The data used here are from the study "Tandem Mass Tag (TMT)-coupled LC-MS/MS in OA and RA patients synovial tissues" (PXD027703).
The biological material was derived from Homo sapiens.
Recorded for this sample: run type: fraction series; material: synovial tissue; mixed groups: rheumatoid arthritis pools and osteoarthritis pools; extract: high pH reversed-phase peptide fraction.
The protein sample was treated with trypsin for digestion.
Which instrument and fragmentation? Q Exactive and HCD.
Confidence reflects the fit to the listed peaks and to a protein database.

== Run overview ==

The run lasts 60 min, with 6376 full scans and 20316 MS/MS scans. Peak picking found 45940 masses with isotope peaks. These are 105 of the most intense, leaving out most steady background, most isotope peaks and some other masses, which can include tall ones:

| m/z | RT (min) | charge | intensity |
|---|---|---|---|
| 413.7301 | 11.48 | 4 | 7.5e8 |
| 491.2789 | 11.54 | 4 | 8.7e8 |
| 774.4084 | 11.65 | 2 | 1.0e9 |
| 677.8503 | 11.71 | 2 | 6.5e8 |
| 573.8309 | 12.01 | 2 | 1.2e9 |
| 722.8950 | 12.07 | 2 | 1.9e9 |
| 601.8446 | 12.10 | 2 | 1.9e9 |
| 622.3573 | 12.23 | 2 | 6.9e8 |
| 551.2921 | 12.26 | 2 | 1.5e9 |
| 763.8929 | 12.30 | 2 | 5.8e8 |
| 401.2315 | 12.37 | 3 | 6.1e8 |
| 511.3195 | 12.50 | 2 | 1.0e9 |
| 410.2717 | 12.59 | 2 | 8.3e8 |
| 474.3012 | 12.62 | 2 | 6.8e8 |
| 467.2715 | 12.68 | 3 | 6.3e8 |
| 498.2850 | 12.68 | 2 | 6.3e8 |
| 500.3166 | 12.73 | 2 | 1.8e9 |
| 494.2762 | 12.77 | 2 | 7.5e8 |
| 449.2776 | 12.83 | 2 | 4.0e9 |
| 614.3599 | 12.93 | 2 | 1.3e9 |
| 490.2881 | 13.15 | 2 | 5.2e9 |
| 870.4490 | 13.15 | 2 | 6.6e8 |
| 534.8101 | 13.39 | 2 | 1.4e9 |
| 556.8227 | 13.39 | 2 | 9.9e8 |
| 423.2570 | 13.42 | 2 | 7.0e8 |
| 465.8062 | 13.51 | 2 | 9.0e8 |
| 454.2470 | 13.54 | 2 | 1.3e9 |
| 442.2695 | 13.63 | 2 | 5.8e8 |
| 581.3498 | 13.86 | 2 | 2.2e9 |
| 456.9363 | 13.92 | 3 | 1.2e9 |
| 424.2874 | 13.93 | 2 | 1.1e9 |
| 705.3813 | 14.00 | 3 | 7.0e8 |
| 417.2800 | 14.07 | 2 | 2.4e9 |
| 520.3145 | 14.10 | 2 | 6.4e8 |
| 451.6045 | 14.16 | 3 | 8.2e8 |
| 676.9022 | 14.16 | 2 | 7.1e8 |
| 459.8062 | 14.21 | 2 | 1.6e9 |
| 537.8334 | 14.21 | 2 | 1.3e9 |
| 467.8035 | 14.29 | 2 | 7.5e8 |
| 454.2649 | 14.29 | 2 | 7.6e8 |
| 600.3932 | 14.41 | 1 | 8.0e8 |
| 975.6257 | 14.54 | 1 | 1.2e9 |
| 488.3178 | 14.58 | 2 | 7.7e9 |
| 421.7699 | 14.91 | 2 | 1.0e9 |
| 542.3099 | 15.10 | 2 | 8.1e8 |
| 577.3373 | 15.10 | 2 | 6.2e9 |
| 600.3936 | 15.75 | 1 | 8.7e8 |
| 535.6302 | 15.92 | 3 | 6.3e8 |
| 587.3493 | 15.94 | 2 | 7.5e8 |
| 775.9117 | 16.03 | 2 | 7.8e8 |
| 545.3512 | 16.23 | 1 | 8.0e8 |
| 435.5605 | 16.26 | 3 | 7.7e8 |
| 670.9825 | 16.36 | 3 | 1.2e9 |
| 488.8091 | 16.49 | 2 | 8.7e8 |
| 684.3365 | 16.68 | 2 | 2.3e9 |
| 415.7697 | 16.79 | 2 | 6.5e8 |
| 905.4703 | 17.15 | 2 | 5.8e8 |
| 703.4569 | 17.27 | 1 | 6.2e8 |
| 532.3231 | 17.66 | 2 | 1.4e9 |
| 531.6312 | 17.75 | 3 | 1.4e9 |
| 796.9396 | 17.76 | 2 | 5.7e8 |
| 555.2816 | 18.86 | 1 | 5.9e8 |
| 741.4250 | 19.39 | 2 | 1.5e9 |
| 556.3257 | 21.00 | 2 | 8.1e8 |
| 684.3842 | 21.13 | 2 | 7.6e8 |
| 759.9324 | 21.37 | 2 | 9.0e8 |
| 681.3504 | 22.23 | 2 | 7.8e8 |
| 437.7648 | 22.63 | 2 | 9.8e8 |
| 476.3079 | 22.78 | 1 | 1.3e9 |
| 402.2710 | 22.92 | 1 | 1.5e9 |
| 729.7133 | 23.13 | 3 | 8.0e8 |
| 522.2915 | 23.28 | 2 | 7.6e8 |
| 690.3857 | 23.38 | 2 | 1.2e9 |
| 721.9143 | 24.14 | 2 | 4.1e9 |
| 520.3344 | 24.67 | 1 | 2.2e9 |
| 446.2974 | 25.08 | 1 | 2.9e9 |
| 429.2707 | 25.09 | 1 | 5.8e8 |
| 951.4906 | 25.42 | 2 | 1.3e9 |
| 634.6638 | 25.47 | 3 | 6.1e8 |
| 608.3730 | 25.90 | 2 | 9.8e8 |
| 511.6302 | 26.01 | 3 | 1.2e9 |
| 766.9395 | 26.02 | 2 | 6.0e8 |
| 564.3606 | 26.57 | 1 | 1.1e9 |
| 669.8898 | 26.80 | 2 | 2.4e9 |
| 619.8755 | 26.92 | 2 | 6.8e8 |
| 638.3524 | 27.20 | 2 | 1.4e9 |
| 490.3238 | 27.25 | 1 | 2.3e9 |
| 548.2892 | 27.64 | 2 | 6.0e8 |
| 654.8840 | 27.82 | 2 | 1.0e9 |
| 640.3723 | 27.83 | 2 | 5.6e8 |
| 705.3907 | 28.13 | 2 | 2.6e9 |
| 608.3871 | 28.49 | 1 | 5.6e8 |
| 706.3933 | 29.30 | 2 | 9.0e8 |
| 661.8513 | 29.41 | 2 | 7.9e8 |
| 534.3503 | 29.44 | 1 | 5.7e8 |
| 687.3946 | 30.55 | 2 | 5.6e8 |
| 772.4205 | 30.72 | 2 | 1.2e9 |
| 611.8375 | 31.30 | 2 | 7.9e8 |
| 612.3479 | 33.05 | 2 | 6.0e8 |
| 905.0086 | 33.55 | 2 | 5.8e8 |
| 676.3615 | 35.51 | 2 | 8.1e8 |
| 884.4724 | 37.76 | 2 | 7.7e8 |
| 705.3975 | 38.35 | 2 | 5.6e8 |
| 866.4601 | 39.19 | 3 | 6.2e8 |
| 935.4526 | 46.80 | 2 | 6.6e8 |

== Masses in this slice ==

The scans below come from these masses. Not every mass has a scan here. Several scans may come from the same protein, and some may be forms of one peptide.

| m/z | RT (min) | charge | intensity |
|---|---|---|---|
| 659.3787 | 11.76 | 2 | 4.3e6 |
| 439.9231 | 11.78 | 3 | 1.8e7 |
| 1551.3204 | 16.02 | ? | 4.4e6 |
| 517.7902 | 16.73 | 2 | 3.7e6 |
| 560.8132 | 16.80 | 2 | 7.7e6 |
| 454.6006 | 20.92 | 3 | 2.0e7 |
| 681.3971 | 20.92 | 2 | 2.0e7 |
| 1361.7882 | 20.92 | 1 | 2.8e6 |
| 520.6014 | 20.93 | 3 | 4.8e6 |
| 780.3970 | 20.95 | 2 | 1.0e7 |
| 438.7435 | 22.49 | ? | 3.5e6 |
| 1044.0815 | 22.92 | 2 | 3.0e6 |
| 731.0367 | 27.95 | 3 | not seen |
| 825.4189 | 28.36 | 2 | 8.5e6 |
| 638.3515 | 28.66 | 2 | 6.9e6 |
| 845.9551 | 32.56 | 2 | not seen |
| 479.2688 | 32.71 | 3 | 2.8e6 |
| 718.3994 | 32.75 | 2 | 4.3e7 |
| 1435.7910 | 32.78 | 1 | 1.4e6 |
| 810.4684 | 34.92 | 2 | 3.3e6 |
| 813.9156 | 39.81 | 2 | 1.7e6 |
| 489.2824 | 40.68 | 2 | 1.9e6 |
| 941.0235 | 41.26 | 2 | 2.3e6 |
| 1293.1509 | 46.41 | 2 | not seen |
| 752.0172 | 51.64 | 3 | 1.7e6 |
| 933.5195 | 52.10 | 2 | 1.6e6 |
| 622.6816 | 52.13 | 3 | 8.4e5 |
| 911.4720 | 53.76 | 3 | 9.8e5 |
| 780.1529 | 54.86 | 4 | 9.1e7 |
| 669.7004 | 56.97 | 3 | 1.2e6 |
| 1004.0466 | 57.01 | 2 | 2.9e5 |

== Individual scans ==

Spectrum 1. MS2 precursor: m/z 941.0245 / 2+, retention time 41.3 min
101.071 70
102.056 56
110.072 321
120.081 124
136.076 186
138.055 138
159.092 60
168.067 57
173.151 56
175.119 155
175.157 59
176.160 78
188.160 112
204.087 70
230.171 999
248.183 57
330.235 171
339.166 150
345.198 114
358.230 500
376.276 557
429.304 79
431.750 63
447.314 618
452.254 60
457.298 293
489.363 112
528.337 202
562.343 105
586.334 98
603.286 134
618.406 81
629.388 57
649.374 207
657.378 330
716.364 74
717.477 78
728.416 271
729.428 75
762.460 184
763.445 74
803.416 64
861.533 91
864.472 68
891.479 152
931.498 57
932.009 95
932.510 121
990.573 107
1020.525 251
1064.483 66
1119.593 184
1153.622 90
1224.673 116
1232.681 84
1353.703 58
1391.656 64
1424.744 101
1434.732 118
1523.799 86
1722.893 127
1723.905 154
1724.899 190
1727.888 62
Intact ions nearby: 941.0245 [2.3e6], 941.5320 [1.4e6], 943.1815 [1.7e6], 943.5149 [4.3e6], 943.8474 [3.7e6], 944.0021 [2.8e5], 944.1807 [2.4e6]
Annotation:
y1 +K[TMT6plex]	376.28
y2 +A	447.31
y3 +D	562.34
y4 +S	649.37
y5 +L	762.46
y6 +V	861.53
y7 +E	990.57
y8 +Y	1153.62
y9 +A	1224.67
y10 +E	1353.70
y11 +A	1424.74
y12 +V	1523.80
b1 +[TMT6plex]-Q	358.23
b2 +V	457.30
b3 +A	528.34
b4 +E	657.38
b5 +A	728.42
b6 +Y	891.48
b7 +E	1020.53
b8 +V	1119.59
b9 +L	1232.68
b11 +SD	1434.73
a1	330.24
a2	429.30
a4	629.39
precursor-H2O++	932.01
precursor-NH3++	932.51
immonium Q	101.07
immonium E	102.06
immonium Y	136.08
cleaved tag	230.17
ID: [TMT6plex]-QVAEAYEVLSDAK[TMT6plex]
Estimated confidence: 0.99

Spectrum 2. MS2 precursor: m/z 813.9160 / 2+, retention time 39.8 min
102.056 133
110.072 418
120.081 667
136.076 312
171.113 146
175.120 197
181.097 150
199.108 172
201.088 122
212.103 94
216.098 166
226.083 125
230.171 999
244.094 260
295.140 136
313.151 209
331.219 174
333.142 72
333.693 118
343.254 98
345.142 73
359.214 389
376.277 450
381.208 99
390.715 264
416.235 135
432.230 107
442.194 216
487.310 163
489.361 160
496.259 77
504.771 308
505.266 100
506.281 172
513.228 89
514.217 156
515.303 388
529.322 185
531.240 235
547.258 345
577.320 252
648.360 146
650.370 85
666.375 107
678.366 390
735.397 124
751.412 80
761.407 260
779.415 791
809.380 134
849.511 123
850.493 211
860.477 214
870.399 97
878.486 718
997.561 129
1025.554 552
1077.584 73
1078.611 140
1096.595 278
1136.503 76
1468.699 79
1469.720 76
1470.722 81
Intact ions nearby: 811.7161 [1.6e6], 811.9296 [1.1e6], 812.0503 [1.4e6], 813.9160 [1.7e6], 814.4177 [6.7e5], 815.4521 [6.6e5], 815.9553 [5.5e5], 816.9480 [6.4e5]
Annotation:
y3 +NEA	333.14
y5 +PT	531.24
b1 +[TMT6plex]-E	359.21
b2 +G	416.24
b3 +V	515.30
b4 +Y	678.37
b5 +T	779.42
b6 +V	878.49
b7 +F	1025.55
b8 +A	1096.60
y2-H2O	201.09
y5-H2O	513.23
y5-NH3	514.22
b5-H2O	761.41
b6-H2O	860.48
a1	331.22
a3	487.31
a4	650.37
a6	850.49
a7	997.56
internal-PT-CO	171.11
internal-PT-H2O	181.10
internal-PT	199.11
internal-TN	216.10
internal-NE-H2O	226.08
internal-NE	244.09
internal-PTN-H2O	295.14
internal-PTN	313.15
internal-TNE	345.14
internal-PTNE	442.19
immonium E	102.06
immonium F	120.08
immonium Y	136.08
cleaved tag	230.17
ID: [TMT6plex]-EGVYTVFAPTNEA
Estimated confidence: 0.99

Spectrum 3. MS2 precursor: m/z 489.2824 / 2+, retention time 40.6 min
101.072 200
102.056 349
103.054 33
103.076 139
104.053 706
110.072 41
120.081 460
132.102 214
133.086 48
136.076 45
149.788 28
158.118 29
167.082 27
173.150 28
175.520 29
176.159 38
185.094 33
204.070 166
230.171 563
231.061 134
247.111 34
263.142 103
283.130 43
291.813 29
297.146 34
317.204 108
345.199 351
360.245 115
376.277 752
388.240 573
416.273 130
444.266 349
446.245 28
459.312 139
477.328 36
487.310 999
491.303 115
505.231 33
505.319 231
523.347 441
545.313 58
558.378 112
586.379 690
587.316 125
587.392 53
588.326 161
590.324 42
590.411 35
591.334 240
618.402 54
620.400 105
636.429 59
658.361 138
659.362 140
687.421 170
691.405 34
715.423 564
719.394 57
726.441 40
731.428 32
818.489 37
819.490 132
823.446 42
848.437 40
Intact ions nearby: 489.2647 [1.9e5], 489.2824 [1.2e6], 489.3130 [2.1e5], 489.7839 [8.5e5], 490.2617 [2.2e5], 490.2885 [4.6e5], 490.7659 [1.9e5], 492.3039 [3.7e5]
Annotation:
y1 +L	132.10
y2 +M	263.14
y5 +VVE	590.32
b1 +[TMT6plex]-S	317.20
b2 +A	388.24
b3 +V	487.31
b4 +V	586.38
b5 +E	715.42
a2	360.25
a3	459.31
immonium E	102.06
immonium M	104.05
cleaved tag	230.17
ID: [TMT6plex]-SAVVEML
Estimated confidence: 0.95

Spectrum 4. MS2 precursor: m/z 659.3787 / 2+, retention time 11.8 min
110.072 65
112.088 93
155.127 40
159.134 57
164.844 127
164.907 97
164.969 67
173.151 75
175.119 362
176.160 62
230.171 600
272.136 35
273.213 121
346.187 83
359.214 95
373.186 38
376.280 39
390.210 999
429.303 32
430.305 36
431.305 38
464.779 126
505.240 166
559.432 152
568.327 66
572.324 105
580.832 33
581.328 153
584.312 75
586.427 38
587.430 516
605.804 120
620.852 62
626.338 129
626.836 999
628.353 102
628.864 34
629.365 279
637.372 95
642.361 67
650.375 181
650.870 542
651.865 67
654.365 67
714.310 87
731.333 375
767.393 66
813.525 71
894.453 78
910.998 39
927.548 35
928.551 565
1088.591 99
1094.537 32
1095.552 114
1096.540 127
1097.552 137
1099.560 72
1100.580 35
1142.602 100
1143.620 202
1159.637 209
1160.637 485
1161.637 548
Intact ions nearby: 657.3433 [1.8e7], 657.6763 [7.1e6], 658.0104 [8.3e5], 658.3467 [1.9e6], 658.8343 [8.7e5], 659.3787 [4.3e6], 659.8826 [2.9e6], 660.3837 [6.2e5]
Annotation:
y1 +R	175.12
y3 +TN	390.21
y4 +D	505.24
y6 +PE	731.33
b1 +[TMT6plex]-K[TMT6plex]	587.43
b3 +PE	813.53
b4 +D	928.55
b4++	464.78
b6++ +TN	572.32
y2-NH3	272.14
y3-NH3	373.19
y6-NH3	714.31
a1	559.43
precursor-H2O++	650.38
precursor-NH3++	650.87
immonium R-NH3	112.09
cleaved tag	230.17
ID: [TMT6plex]-K[TMT6plex]PEDTNR
Estimated confidence: 0.85
Alternatives: none of these, probability 0.15

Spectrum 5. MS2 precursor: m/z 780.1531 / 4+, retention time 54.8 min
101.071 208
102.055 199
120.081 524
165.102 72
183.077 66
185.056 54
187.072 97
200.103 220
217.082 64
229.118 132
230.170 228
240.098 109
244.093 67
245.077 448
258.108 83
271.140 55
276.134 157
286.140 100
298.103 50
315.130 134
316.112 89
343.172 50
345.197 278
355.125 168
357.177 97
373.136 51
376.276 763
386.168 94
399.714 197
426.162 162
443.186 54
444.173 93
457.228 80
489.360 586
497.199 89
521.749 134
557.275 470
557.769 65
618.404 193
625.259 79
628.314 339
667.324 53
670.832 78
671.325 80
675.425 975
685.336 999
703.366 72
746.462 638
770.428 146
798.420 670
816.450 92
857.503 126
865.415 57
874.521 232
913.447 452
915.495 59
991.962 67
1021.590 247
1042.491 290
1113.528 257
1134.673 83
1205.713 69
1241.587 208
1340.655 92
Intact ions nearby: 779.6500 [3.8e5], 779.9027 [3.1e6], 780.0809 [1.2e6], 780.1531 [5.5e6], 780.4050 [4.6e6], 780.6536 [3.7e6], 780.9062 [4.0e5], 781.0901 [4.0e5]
Annotation: no assignments
ID: not identified

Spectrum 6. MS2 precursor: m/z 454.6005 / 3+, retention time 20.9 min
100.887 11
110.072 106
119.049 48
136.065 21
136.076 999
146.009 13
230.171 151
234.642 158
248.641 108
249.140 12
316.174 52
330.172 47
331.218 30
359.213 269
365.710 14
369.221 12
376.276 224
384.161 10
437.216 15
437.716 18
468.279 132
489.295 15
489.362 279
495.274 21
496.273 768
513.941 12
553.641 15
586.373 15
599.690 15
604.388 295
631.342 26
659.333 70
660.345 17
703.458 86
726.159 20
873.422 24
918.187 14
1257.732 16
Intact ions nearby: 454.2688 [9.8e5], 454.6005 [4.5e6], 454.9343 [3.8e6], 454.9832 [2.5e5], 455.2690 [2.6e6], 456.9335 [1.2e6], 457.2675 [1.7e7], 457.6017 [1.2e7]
Annotation:
y1 +K[TMT6plex]	376.28
y2 +L	489.36
y3 +D	604.39
y4 +V	703.46
b1 +[TMT6plex]-E	359.21
b2 +H	496.27
b2++	248.64
b3 +Y	659.33
b3++	330.17
b5 +VD	873.42
b5++	437.22
y3-H2O	586.37
a1	331.22
a2	468.28
a3	631.34
immonium H	110.07
immonium Y	136.08
cleaved tag	230.17
ID: [TMT6plex]-EHYVDLK[TMT6plex]
Estimated confidence: 0.99

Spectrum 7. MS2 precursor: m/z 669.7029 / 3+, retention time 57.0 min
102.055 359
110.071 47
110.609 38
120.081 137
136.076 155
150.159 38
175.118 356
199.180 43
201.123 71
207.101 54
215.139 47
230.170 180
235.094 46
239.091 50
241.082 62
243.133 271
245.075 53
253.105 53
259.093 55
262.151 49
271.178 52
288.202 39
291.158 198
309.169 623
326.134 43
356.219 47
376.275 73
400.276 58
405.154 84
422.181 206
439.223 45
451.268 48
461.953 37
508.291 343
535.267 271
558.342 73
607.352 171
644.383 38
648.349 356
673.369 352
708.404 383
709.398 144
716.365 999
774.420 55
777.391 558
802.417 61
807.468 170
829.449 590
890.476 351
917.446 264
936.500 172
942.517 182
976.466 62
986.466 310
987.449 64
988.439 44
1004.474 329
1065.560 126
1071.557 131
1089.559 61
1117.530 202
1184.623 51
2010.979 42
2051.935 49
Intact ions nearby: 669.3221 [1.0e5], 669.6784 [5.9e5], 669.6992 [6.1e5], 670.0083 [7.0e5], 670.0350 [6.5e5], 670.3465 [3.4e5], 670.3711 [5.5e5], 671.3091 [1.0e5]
Annotation:
y1 +R	175.12
y2 +I	288.20
y3 +Y	451.27
y4 +G	508.29
y5 +V	607.35
y6 +T	708.40
y7 +V	807.47
y8 +E	936.50
y9 +E	1065.56
b4	716.37
b5 +I	829.45
b6 +I	942.52
b7 +E	1071.56
y2-NH3	271.18
internal-IIE	356.22
immonium E	102.06
immonium Y	136.08
cleaved tag	230.17
ID: [TMT6plex]-EIEDIIEEVTVGYIR
Estimated confidence: 0.99
Probably co-isolated: [TMT6plex]-GLGTDEDSLIEIIC[Carbamidomethyl]SR (3+), giving y2 262.15, b2 400.28, y3 422.18, y4 535.27, b4 558.34, y5 648.35, b5 673.37, y6 777.39, b6 802.42, y7 890.48, b8 1004.47

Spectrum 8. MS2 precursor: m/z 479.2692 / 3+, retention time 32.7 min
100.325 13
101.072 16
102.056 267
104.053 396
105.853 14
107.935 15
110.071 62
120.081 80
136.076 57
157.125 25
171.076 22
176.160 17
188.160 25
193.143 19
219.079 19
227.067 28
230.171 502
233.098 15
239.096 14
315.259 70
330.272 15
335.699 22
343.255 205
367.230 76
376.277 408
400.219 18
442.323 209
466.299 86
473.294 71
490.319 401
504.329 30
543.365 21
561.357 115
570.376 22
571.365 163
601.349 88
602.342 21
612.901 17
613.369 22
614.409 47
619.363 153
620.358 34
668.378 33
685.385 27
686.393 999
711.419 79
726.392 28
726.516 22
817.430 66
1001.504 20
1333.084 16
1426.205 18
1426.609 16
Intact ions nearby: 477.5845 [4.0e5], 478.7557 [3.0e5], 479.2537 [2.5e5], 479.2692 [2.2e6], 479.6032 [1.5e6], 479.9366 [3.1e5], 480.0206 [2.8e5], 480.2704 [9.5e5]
Annotation:
y1 +K[TMT6plex]	376.28
y2 +N	490.32
y3 +E	619.36
b1 +[TMT6plex]-L	343.26
b2 +V	442.32
b3 +E	571.37
b4 +D	686.39
b5 +M	817.43
y2-NH3	473.29
y3-H2O	601.35
b4-H2O	668.38
a1	315.26
immonium E	102.06
immonium M	104.05
cleaved tag	230.17
ID: [TMT6plex]-LVEDMENK[TMT6plex]
Estimated confidence: 0.99

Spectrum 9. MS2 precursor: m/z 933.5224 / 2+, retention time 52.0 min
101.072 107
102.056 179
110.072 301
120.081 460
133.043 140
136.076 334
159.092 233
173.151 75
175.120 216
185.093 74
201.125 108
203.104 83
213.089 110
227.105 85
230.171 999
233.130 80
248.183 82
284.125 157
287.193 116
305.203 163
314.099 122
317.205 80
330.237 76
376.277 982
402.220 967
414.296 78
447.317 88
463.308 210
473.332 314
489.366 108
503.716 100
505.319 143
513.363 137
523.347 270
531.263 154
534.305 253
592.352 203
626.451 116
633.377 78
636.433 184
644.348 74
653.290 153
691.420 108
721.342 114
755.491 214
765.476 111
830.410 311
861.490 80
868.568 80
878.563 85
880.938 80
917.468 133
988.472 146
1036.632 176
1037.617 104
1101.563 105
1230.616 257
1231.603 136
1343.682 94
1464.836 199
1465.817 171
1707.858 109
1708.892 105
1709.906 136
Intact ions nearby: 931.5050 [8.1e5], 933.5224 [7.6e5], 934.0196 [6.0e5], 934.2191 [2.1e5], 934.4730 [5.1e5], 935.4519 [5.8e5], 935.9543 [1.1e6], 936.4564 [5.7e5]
Annotation:
y1 +K[TMT6plex]	376.28
y2 +F	523.35
y3 +I	636.43
y4 +E	765.48
y5 +L	878.56
y7 +SA	1036.63
y11	1464.84
b1 +[TMT6plex]-G	287.19
b2 +D	402.22
b3 +E	531.26
b4 +L	644.35
b6 +AD	830.41
b8 +SA	988.47
b9 +L	1101.56
b10 +E	1230.62
b11 +I	1343.68
immonium E	102.06
immonium F	120.08
cleaved tag	230.17
ID: [TMT6plex]-GDELADSALEIFK[TMT6plex]
Estimated confidence: 0.99

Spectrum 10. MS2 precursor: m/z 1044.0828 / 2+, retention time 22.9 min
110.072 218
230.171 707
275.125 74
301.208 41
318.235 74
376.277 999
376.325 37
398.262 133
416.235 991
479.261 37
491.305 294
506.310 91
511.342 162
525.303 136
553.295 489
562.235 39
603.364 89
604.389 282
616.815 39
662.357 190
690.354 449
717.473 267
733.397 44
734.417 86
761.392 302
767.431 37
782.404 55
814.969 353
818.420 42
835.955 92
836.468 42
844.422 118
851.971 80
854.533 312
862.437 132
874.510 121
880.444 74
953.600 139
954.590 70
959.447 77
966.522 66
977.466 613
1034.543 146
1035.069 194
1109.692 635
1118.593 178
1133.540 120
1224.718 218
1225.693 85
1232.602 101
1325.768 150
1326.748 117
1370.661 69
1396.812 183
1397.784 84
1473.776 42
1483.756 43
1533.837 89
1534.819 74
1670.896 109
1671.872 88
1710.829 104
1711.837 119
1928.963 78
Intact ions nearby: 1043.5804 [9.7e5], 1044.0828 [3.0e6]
Annotation:
y1 +K[TMT6plex]	376.28
y2 +D	491.31
y3 +I	604.39
y4 +L	717.47
y5 +H	854.53
y6 +V	953.60
y8 +GV	1109.69
y9 +N[Deamidated]	1224.72
y10 +T	1325.77
y11 +A	1396.81
y12++ +H	767.43
b1 +[TMT6plex]-A	301.21
b2 +D	416.24
b3 +H	553.30
b4 +H	690.35
b5 +A	761.39
b6 +T	862.44
b7 +N[Deamidated]	977.47
b10++ +GVV	616.82
b6-H2O	844.42
b7-H2O	959.45
a3	525.30
a4	662.36
a5	733.40
precursor-NH3++	1035.07
internal-HH	275.13
internal-HLID	479.26
immonium H	110.07
cleaved tag	230.17
ID: [TMT6plex]-ADHHATN[Deamidated]GVVHLIDK[TMT6plex] with an M+1 precursor
Estimated confidence: 0.90

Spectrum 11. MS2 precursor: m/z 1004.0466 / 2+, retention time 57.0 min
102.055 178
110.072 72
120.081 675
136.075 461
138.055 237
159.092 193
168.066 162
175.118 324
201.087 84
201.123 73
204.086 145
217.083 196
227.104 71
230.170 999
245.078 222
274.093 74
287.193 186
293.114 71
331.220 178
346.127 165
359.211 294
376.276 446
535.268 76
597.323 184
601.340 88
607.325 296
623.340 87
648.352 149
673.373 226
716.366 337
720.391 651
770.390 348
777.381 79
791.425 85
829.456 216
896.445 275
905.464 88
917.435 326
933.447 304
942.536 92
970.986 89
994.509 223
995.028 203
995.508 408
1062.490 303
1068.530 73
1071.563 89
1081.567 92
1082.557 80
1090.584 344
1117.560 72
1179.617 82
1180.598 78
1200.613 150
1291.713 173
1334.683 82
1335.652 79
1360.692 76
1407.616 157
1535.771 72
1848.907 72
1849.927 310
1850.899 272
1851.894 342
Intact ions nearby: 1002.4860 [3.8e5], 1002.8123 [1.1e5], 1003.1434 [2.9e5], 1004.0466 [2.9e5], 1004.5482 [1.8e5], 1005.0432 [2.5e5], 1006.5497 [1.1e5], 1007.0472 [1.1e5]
The same neutral mass as scan 7, at another charge and at about the same time. Shared peaks include that scan's b4, b5, b6, b7 and y1.
Annotation:
y1 +R	175.12
y11	1291.71
y13 +ED	1535.77
b1 +[TMT6plex]-E	359.21
b3 +IE	601.34
b4 +D	716.37
b5 +I	829.46
b6 +I	942.54
b7 +E	1071.56
b8 +E	1200.61
a1	331.22
precursor-H2O++	995.03
immonium E	102.06
immonium Y	136.08
cleaved tag	230.17
ID: [TMT6plex]-EIEDIIEEVTVGYIR
Estimated confidence: 0.99

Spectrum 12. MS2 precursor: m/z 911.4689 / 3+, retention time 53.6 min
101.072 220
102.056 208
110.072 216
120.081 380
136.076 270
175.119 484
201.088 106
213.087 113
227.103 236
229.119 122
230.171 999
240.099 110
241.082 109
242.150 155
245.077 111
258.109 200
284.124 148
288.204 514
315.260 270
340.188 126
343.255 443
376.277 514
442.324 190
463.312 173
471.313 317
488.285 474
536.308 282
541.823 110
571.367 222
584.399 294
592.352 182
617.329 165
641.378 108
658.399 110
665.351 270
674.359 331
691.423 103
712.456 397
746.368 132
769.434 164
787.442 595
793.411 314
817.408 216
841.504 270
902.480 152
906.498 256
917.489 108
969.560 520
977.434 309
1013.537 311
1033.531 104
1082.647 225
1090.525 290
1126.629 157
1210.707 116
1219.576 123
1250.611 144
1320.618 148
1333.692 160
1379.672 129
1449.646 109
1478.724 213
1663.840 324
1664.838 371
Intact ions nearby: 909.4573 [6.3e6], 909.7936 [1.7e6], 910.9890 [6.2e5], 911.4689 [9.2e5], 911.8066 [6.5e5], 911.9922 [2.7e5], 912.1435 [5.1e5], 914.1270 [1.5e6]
Annotation:
y1 +K[TMT6plex]	376.28
y2 +C[Carbamidomethyl]	536.31
y3 +E	665.35
y4 +Q	793.41
y5 +L	906.50
b4	674.36
b5 +L	787.44
b7 +PE	1013.54
b8 +L	1126.63
b5-H2O	769.43
internal-LPE	340.19
immonium Q	101.07
immonium E	102.06
cleaved tag	230.17
ID: [TMT6plex]-EDLSLPELLDEEDVLQEC[Carbamidomethyl]K[TMT6plex]
Estimated confidence: 0.99
Probably co-isolated: [TMT6plex]-IVESMQSTLDAEIR (2+), giving y1 175.12, y2 288.20, b2 442.32, y4 488.29, b3 571.37, b4 658.40, y11 1250.61, b10 1333.69, y13 1478.72

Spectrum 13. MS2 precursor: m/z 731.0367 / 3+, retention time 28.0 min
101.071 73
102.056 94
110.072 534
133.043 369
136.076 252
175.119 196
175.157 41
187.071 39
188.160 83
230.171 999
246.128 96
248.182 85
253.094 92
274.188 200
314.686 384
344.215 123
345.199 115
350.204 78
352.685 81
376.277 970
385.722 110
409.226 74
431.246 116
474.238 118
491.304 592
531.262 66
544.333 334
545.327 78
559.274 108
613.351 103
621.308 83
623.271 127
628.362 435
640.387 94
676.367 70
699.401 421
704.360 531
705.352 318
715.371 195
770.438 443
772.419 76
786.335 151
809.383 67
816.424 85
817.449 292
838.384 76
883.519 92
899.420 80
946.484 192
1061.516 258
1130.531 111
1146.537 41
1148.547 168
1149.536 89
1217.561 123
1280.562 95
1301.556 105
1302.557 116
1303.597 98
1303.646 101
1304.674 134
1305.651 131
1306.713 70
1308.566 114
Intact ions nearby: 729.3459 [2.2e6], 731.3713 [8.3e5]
Annotation:
y1 +K[TMT6plex]	376.28
y2 +D	491.30
y3 +H	628.36
y3++	314.69
y4 +A	699.40
y4++	350.20
y5 +A	770.44
y5++	385.72
y6 +I	883.52
b1 +[TMT6plex]-N	344.22
b2 +S	431.25
b3 +L	544.33
b4 +C[Carbamidomethyl]	704.36
b5 +I	817.45
b6 +E	946.48
b7 +N[Deamidated]	1061.52
b8 +S	1148.55
b8-H2O	1130.53
a4	676.37
internal-HD	253.09
internal-SLC[Carbamidomethyl]I	474.24
immonium E	102.06
immonium H	110.07
immonium C(cam)	133.04
cleaved tag	230.17
ID: [TMT6plex]-NSLC[Carbamidomethyl]IEN[Deamidated]SC[Carbamidomethyl]IAAHDK[TMT6plex]
Estimated confidence: 0.99

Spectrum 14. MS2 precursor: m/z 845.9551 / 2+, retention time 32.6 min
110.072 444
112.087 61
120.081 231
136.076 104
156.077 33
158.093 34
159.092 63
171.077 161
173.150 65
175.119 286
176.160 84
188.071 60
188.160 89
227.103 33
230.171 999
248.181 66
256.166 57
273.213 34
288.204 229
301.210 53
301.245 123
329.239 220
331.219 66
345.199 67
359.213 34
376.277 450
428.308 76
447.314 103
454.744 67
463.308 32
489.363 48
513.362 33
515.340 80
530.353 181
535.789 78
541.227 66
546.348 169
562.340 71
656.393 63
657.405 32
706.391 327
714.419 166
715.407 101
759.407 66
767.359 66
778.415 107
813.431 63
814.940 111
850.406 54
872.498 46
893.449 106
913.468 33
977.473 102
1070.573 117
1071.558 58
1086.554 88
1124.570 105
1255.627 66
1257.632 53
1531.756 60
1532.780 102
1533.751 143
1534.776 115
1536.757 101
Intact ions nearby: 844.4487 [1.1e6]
Annotation:
y1 +R	175.12
y2 +L	288.20
y6	714.42
b1 +[TMT6plex]-A	301.21
b5	715.41
y1-NH3	158.09
y9-H2O	1086.55
a1	273.21
immonium R-NH3	112.09
immonium F	120.08
cleaved tag	230.17
ID: [TMT6plex]-ATNAQFDSPEILR
Estimated confidence: 0.60
Alternatives: none of these, probability 0.40

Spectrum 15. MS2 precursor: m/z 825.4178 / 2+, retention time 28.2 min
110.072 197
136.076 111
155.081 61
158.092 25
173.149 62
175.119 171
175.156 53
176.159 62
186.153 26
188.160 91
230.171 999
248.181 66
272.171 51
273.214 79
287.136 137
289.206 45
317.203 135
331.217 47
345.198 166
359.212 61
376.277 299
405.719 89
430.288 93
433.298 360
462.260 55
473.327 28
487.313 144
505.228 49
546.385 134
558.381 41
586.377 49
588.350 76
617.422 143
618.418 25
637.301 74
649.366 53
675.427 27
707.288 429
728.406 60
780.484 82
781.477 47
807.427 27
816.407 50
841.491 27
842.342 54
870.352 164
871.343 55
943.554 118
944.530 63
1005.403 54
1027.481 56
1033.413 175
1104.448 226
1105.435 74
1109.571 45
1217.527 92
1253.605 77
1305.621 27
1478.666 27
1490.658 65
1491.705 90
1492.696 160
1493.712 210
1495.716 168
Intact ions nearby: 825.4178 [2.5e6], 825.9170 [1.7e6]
Annotation:
y1 +K[TMT6plex]	376.28
y2 +G	433.30
y3 +I	546.39
y4 +A	617.42
y5 +Y	780.48
y6 +Y	943.55
y9 +C[Carbamidomethyl]SD	1305.62
b1 +[TMT6plex]-D	345.20
b2 +C[Carbamidomethyl]	505.23
b4 +SD	707.29
b5 +Y	870.35
b6 +Y	1033.41
b7 +A	1104.45
b8 +I	1217.53
a1	317.20
precursor-H2O++	816.41
immonium Y	136.08
cleaved tag	230.17
ID: [TMT6plex]-DC[Carbamidomethyl]SDYYAIGK[TMT6plex]
Estimated confidence: 0.99

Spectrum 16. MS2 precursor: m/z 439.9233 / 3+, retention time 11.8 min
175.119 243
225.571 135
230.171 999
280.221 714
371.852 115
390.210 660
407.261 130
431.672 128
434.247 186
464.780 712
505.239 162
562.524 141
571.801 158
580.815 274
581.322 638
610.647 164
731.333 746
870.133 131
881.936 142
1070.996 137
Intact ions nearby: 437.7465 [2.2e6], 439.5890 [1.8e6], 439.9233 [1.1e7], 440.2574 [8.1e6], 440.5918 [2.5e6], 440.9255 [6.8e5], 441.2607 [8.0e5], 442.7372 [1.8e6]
Same neutral mass as scan 4, in a different charge state and at about the same time. The peaks in common include scan 4's b4++, y1, y3, y4 and y6.
Annotation:
y1 +R	175.12
y3 +TN	390.21
y4 +D	505.24
y6 +PE	731.33
b3++ +[TMT6plex]-K[TMT6plex]PE	407.26
b4++ +D	464.78
precursor-NH3+++	434.25
cleaved tag	230.17
ID: [TMT6plex]-K[TMT6plex]PEDTNR
Estimated confidence: 0.98

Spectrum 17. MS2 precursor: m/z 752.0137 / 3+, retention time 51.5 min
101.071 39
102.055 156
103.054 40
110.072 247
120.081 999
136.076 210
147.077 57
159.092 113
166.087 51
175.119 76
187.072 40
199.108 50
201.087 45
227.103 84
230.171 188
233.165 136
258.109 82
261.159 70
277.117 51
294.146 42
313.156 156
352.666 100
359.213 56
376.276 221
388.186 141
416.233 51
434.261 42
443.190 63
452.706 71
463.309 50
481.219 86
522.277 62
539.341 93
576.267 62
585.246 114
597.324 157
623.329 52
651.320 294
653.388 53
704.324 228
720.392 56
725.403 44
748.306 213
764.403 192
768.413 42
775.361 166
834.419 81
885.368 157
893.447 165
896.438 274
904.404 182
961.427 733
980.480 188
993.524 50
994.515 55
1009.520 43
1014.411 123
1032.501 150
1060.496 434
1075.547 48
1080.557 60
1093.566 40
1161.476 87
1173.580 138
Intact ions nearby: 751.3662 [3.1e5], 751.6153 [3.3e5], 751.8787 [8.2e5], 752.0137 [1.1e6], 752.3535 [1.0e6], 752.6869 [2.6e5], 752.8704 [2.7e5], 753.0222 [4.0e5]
Annotation:
y1 +R	175.12
y4 +C[Carbamidomethyl]YS	585.25
y5 +Y	748.31
y6 +H	885.37
y6++	443.19
y7 +E	1014.41
y8 +F	1161.48
b1 +[TMT6plex]-E	359.21
b2 +Y	522.28
b3 +E	651.32
b4 +L	764.40
b5 +E	893.45
b6 +S	980.48
b7 +L	1093.57
b7-H2O	1075.55
a3	623.33
immonium E	102.06
immonium H	110.07
immonium F	120.08
immonium Y	136.08
cleaved tag	230.17
ID: [TMT6plex]-EYELESLFEHYC[Carbamidomethyl]YSR
Estimated confidence: 0.90

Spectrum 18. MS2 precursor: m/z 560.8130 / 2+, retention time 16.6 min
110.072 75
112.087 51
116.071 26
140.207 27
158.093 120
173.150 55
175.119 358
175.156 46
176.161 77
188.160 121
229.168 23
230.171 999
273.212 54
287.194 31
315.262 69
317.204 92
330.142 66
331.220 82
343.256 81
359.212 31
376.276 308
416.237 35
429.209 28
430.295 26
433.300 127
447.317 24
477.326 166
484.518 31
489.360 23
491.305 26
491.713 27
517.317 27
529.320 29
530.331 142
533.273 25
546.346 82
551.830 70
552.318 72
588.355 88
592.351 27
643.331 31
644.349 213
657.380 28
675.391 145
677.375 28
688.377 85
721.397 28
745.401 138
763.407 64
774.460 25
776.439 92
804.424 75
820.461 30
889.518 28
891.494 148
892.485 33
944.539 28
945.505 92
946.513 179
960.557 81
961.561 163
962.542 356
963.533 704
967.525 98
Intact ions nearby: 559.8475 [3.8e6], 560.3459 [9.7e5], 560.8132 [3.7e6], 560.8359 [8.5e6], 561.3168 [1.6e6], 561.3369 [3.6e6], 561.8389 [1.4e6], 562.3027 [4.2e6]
Annotation:
y1 +R	175.12
y5	533.27
y8 +LSA	804.42
b1 +[TMT6plex]-S	317.20
b3 +LS	517.32
b4 +A	588.36
b5 +S	675.39
b6 +V	774.46
b8 +GD	946.51
y1-NH3	158.09
y3-NH3	330.14
y4-NH3	429.21
b5-H2O	657.38
immonium R-NH3	112.09
cleaved tag	230.17
ID: [TMT6plex]-SLSASVGDR
Estimated confidence: 0.99

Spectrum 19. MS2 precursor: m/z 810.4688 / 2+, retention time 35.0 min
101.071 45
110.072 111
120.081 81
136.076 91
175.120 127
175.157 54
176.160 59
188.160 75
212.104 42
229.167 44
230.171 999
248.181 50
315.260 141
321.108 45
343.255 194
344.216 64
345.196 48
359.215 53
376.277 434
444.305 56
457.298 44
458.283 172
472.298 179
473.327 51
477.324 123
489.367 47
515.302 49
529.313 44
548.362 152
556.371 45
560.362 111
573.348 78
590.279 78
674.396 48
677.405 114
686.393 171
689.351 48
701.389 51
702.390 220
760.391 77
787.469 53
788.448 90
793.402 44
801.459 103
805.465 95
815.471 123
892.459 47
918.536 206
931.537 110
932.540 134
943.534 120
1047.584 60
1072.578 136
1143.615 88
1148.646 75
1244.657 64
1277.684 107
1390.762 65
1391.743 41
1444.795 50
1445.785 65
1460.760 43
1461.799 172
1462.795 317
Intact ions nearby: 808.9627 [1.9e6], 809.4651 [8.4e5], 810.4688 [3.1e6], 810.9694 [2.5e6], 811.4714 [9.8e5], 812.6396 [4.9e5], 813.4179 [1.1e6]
Annotation:
y1 +K[TMT6plex]	376.28
y2 +T	477.32
y3 +A	548.36
y4 +E	677.41
y5 +Q	805.47
y7 +EL	1047.58
y8 +T	1148.65
y9 +E	1277.68
b1 +[TMT6plex]-L	343.26
b2 +E	472.30
b3 +T	573.35
b4 +E	702.39
b5 +L	815.47
b6 +Q	943.53
b7 +E	1072.58
b8 +A	1143.62
b9 +T	1244.66
a1	315.26
a2	444.31
a4	674.40
precursor-H2O++	801.46
immonium Q	101.07
cleaved tag	230.17
ID: [TMT6plex]-LETELQEATK[TMT6plex]
Estimated confidence: 0.99

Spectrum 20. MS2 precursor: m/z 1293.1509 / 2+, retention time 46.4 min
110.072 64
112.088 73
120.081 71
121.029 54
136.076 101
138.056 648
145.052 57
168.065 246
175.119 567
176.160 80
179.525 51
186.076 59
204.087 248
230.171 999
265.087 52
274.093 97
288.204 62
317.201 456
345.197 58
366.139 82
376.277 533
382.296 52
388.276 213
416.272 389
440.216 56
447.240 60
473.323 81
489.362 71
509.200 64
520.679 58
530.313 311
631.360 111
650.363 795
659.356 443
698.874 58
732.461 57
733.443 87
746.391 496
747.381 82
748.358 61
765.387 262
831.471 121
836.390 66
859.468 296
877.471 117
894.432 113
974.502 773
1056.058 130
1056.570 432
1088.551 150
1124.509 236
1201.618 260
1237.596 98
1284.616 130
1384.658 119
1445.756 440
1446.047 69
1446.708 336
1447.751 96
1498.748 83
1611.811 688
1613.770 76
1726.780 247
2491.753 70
Annotation:
y1 +R	175.12
y2 +L	288.20
y5 +YQA	650.36
y6 +D	765.39
y7 +E	894.43
y9 +TE	1124.51
y10 +I	1237.60
y11 +F	1384.66
y13 +NL	1611.81
b1 +[TMT6plex]-S	317.20
b2 +V	416.27
b3 +N	530.31
b4 +E	659.36
b5 +S	746.39
b6 +L	859.47
b7 +N[Deamidated]	974.50
b8 +N	1088.55
b9 +L	1201.62
y6-H2O	747.38
y6-NH3	748.36
a2	388.28
a4	631.36
a6	831.47
precursor-NH3++	1284.62
immonium R-NH3	112.09
immonium F	120.08
immonium Y	136.08
cleaved tag	230.17
ID: [TMT6plex]-SVNESLN[Deamidated]NLFITEEDYQALR
Estimated confidence: 0.99

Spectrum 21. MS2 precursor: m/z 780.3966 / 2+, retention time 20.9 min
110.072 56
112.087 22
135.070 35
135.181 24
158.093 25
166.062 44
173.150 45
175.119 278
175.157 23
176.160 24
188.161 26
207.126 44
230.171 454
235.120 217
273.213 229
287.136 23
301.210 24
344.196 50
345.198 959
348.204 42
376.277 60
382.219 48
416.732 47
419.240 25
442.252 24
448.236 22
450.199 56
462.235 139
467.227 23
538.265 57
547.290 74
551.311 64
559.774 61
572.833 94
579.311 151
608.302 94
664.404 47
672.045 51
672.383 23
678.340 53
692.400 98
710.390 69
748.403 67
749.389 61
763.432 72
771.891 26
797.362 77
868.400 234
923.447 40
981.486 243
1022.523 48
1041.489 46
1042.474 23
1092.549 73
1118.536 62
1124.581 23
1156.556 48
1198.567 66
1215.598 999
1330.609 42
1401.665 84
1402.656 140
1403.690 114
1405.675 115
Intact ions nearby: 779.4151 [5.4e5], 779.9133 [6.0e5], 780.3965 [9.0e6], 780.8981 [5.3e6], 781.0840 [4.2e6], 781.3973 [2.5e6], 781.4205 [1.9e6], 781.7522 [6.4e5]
Annotation:
y1 +R	175.12
y3 +YE	467.23
y4 +A	538.27
y6 +C[Carbamidomethyl]V	797.36
y7 +A	868.40
y8 +L	981.49
y9 +H	1118.54
y9++	559.77
y10 +P	1215.60
y10++	608.30
b1 +[TMT6plex]-D	345.20
b2 +P	442.25
b3 +H	579.31
b4 +L	692.40
b5 +A	763.43
b5++	382.22
b6++ +C[Carbamidomethyl]	462.24
b7 +V	1022.52
b8++ +A	547.29
y1-NH3	158.09
y2-NH3	287.14
y3-NH3	450.20
y10-NH3	1198.57
a3	551.31
a4	664.40
precursor-NH3++	771.89
internal-PH-CO	207.13
internal-PH	235.12
internal-PHL	348.20
internal-PHLA	419.24
internal-PHLAC[Carbamidomethyl]V	678.34
immonium H	110.07
immonium R-NH3	112.09
cleaved tag	230.17
ID: [TMT6plex]-DPHLAC[Carbamidomethyl]VAYER
Estimated confidence: 0.99

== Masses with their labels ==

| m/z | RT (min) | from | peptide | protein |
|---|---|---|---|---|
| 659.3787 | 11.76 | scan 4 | [TMT6plex]-K[TMT6plex]PEDTNR | ILK |
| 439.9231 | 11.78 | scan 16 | [TMT6plex]-K[TMT6plex]PEDTNR | ILK |
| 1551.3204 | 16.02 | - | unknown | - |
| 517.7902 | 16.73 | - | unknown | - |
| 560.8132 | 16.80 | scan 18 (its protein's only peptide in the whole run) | [TMT6plex]-SLSASVGDR | IGKV1-27 (or a close relative) (rests on one peptide) |
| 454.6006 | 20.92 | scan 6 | [TMT6plex]-EHYVDLK[TMT6plex] | NME2 (or a close relative) |
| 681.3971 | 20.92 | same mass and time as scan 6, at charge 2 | [TMT6plex]-EHYVDLK[TMT6plex] | NME2 (or a close relative) |
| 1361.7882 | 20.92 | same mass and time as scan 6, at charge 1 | [TMT6plex]-EHYVDLK[TMT6plex] | NME2 (or a close relative) |
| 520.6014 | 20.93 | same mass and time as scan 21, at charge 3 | [TMT6plex]-DPHLAC[Carbamidomethyl]VAYER | CLTC (or a close relative) |
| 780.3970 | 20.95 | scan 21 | [TMT6plex]-DPHLAC[Carbamidomethyl]VAYER | CLTC (or a close relative) |
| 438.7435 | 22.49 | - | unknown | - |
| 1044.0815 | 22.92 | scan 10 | [TMT6plex]-ADHHATN[Deamidated]GVVHLIDK[TMT6plex] with an M+1 precursor | TGFBI |
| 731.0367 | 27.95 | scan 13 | [TMT6plex]-NSLC[Carbamidomethyl]IEN[Deamidated]SC[Carbamidomethyl]IAAHDK[TMT6plex] | TGFBI |
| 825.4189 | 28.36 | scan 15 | [TMT6plex]-DC[Carbamidomethyl]SDYYAIGK[TMT6plex] | FGL2 |
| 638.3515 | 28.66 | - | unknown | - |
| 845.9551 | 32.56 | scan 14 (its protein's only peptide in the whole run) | [TMT6plex]-ATNAQFDSPEILR (uncertain) | TUBGCP3, if the peptide is right (rests on one peptide) |
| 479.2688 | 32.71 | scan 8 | [TMT6plex]-LVEDMENK[TMT6plex] | CAPZB |
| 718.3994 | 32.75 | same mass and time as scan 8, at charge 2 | [TMT6plex]-LVEDMENK[TMT6plex] | CAPZB |
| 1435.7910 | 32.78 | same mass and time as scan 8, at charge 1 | [TMT6plex]-LVEDMENK[TMT6plex] | CAPZB |
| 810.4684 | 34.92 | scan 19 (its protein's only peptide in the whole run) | [TMT6plex]-LETELQEATK[TMT6plex] | NMI (rests on one peptide) |
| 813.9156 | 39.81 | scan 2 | [TMT6plex]-EGVYTVFAPTNEA | TGFBI |
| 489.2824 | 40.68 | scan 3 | [TMT6plex]-SAVVEML | ILK |
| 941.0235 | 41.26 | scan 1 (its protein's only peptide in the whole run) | [TMT6plex]-QVAEAYEVLSDAK[TMT6plex] | DNAJB6 (or a close relative) (rests on one peptide) |
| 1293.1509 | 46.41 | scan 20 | [TMT6plex]-SVNESLN[Deamidated]NLFITEEDYQALR | CLTC |
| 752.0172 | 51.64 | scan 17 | [TMT6plex]-EYELESLFEHYC[Carbamidomethyl]YSR | PEPD |
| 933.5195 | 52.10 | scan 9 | [TMT6plex]-GDELADSALEIFK[TMT6plex] | TGFBI |
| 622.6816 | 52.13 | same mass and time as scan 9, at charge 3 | [TMT6plex]-GDELADSALEIFK[TMT6plex] | TGFBI |
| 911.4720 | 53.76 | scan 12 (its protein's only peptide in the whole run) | [TMT6plex]-EDLSLPELLDEEDVLQEC[Carbamidomethyl]K[TMT6plex] | PPP6R1 (rests on one peptide) |
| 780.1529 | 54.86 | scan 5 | unknown | - |
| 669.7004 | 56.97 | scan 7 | [TMT6plex]-EIEDIIEEVTVGYIR | IQGAP2 |
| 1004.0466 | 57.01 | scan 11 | [TMT6plex]-EIEDIIEEVTVGYIR | IQGAP2 |

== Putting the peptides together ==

- Scans 2, 9, 10 and 13: 4 peptides of Transforming growth factor-beta-induced protein ig-h3 (TGFBI, Q15582). These scans cover residues 220-234, 470-484, 534-546 and 643-655 of its 683 residues.
- Scans 3, 4 and 16: 2 peptides of Scaffold protein ILK (ILK, Q13418). These scans cover residues 47-53 and 364-370 of its 452 residues.
- Scans 20 and 21: 2 peptides of Clathrin heavy chain 1 (CLTC, Q00610). These scans cover residues 913-923 and 1462-1481 of its 1675 residues. 1 of the peptides could also come from a close relative.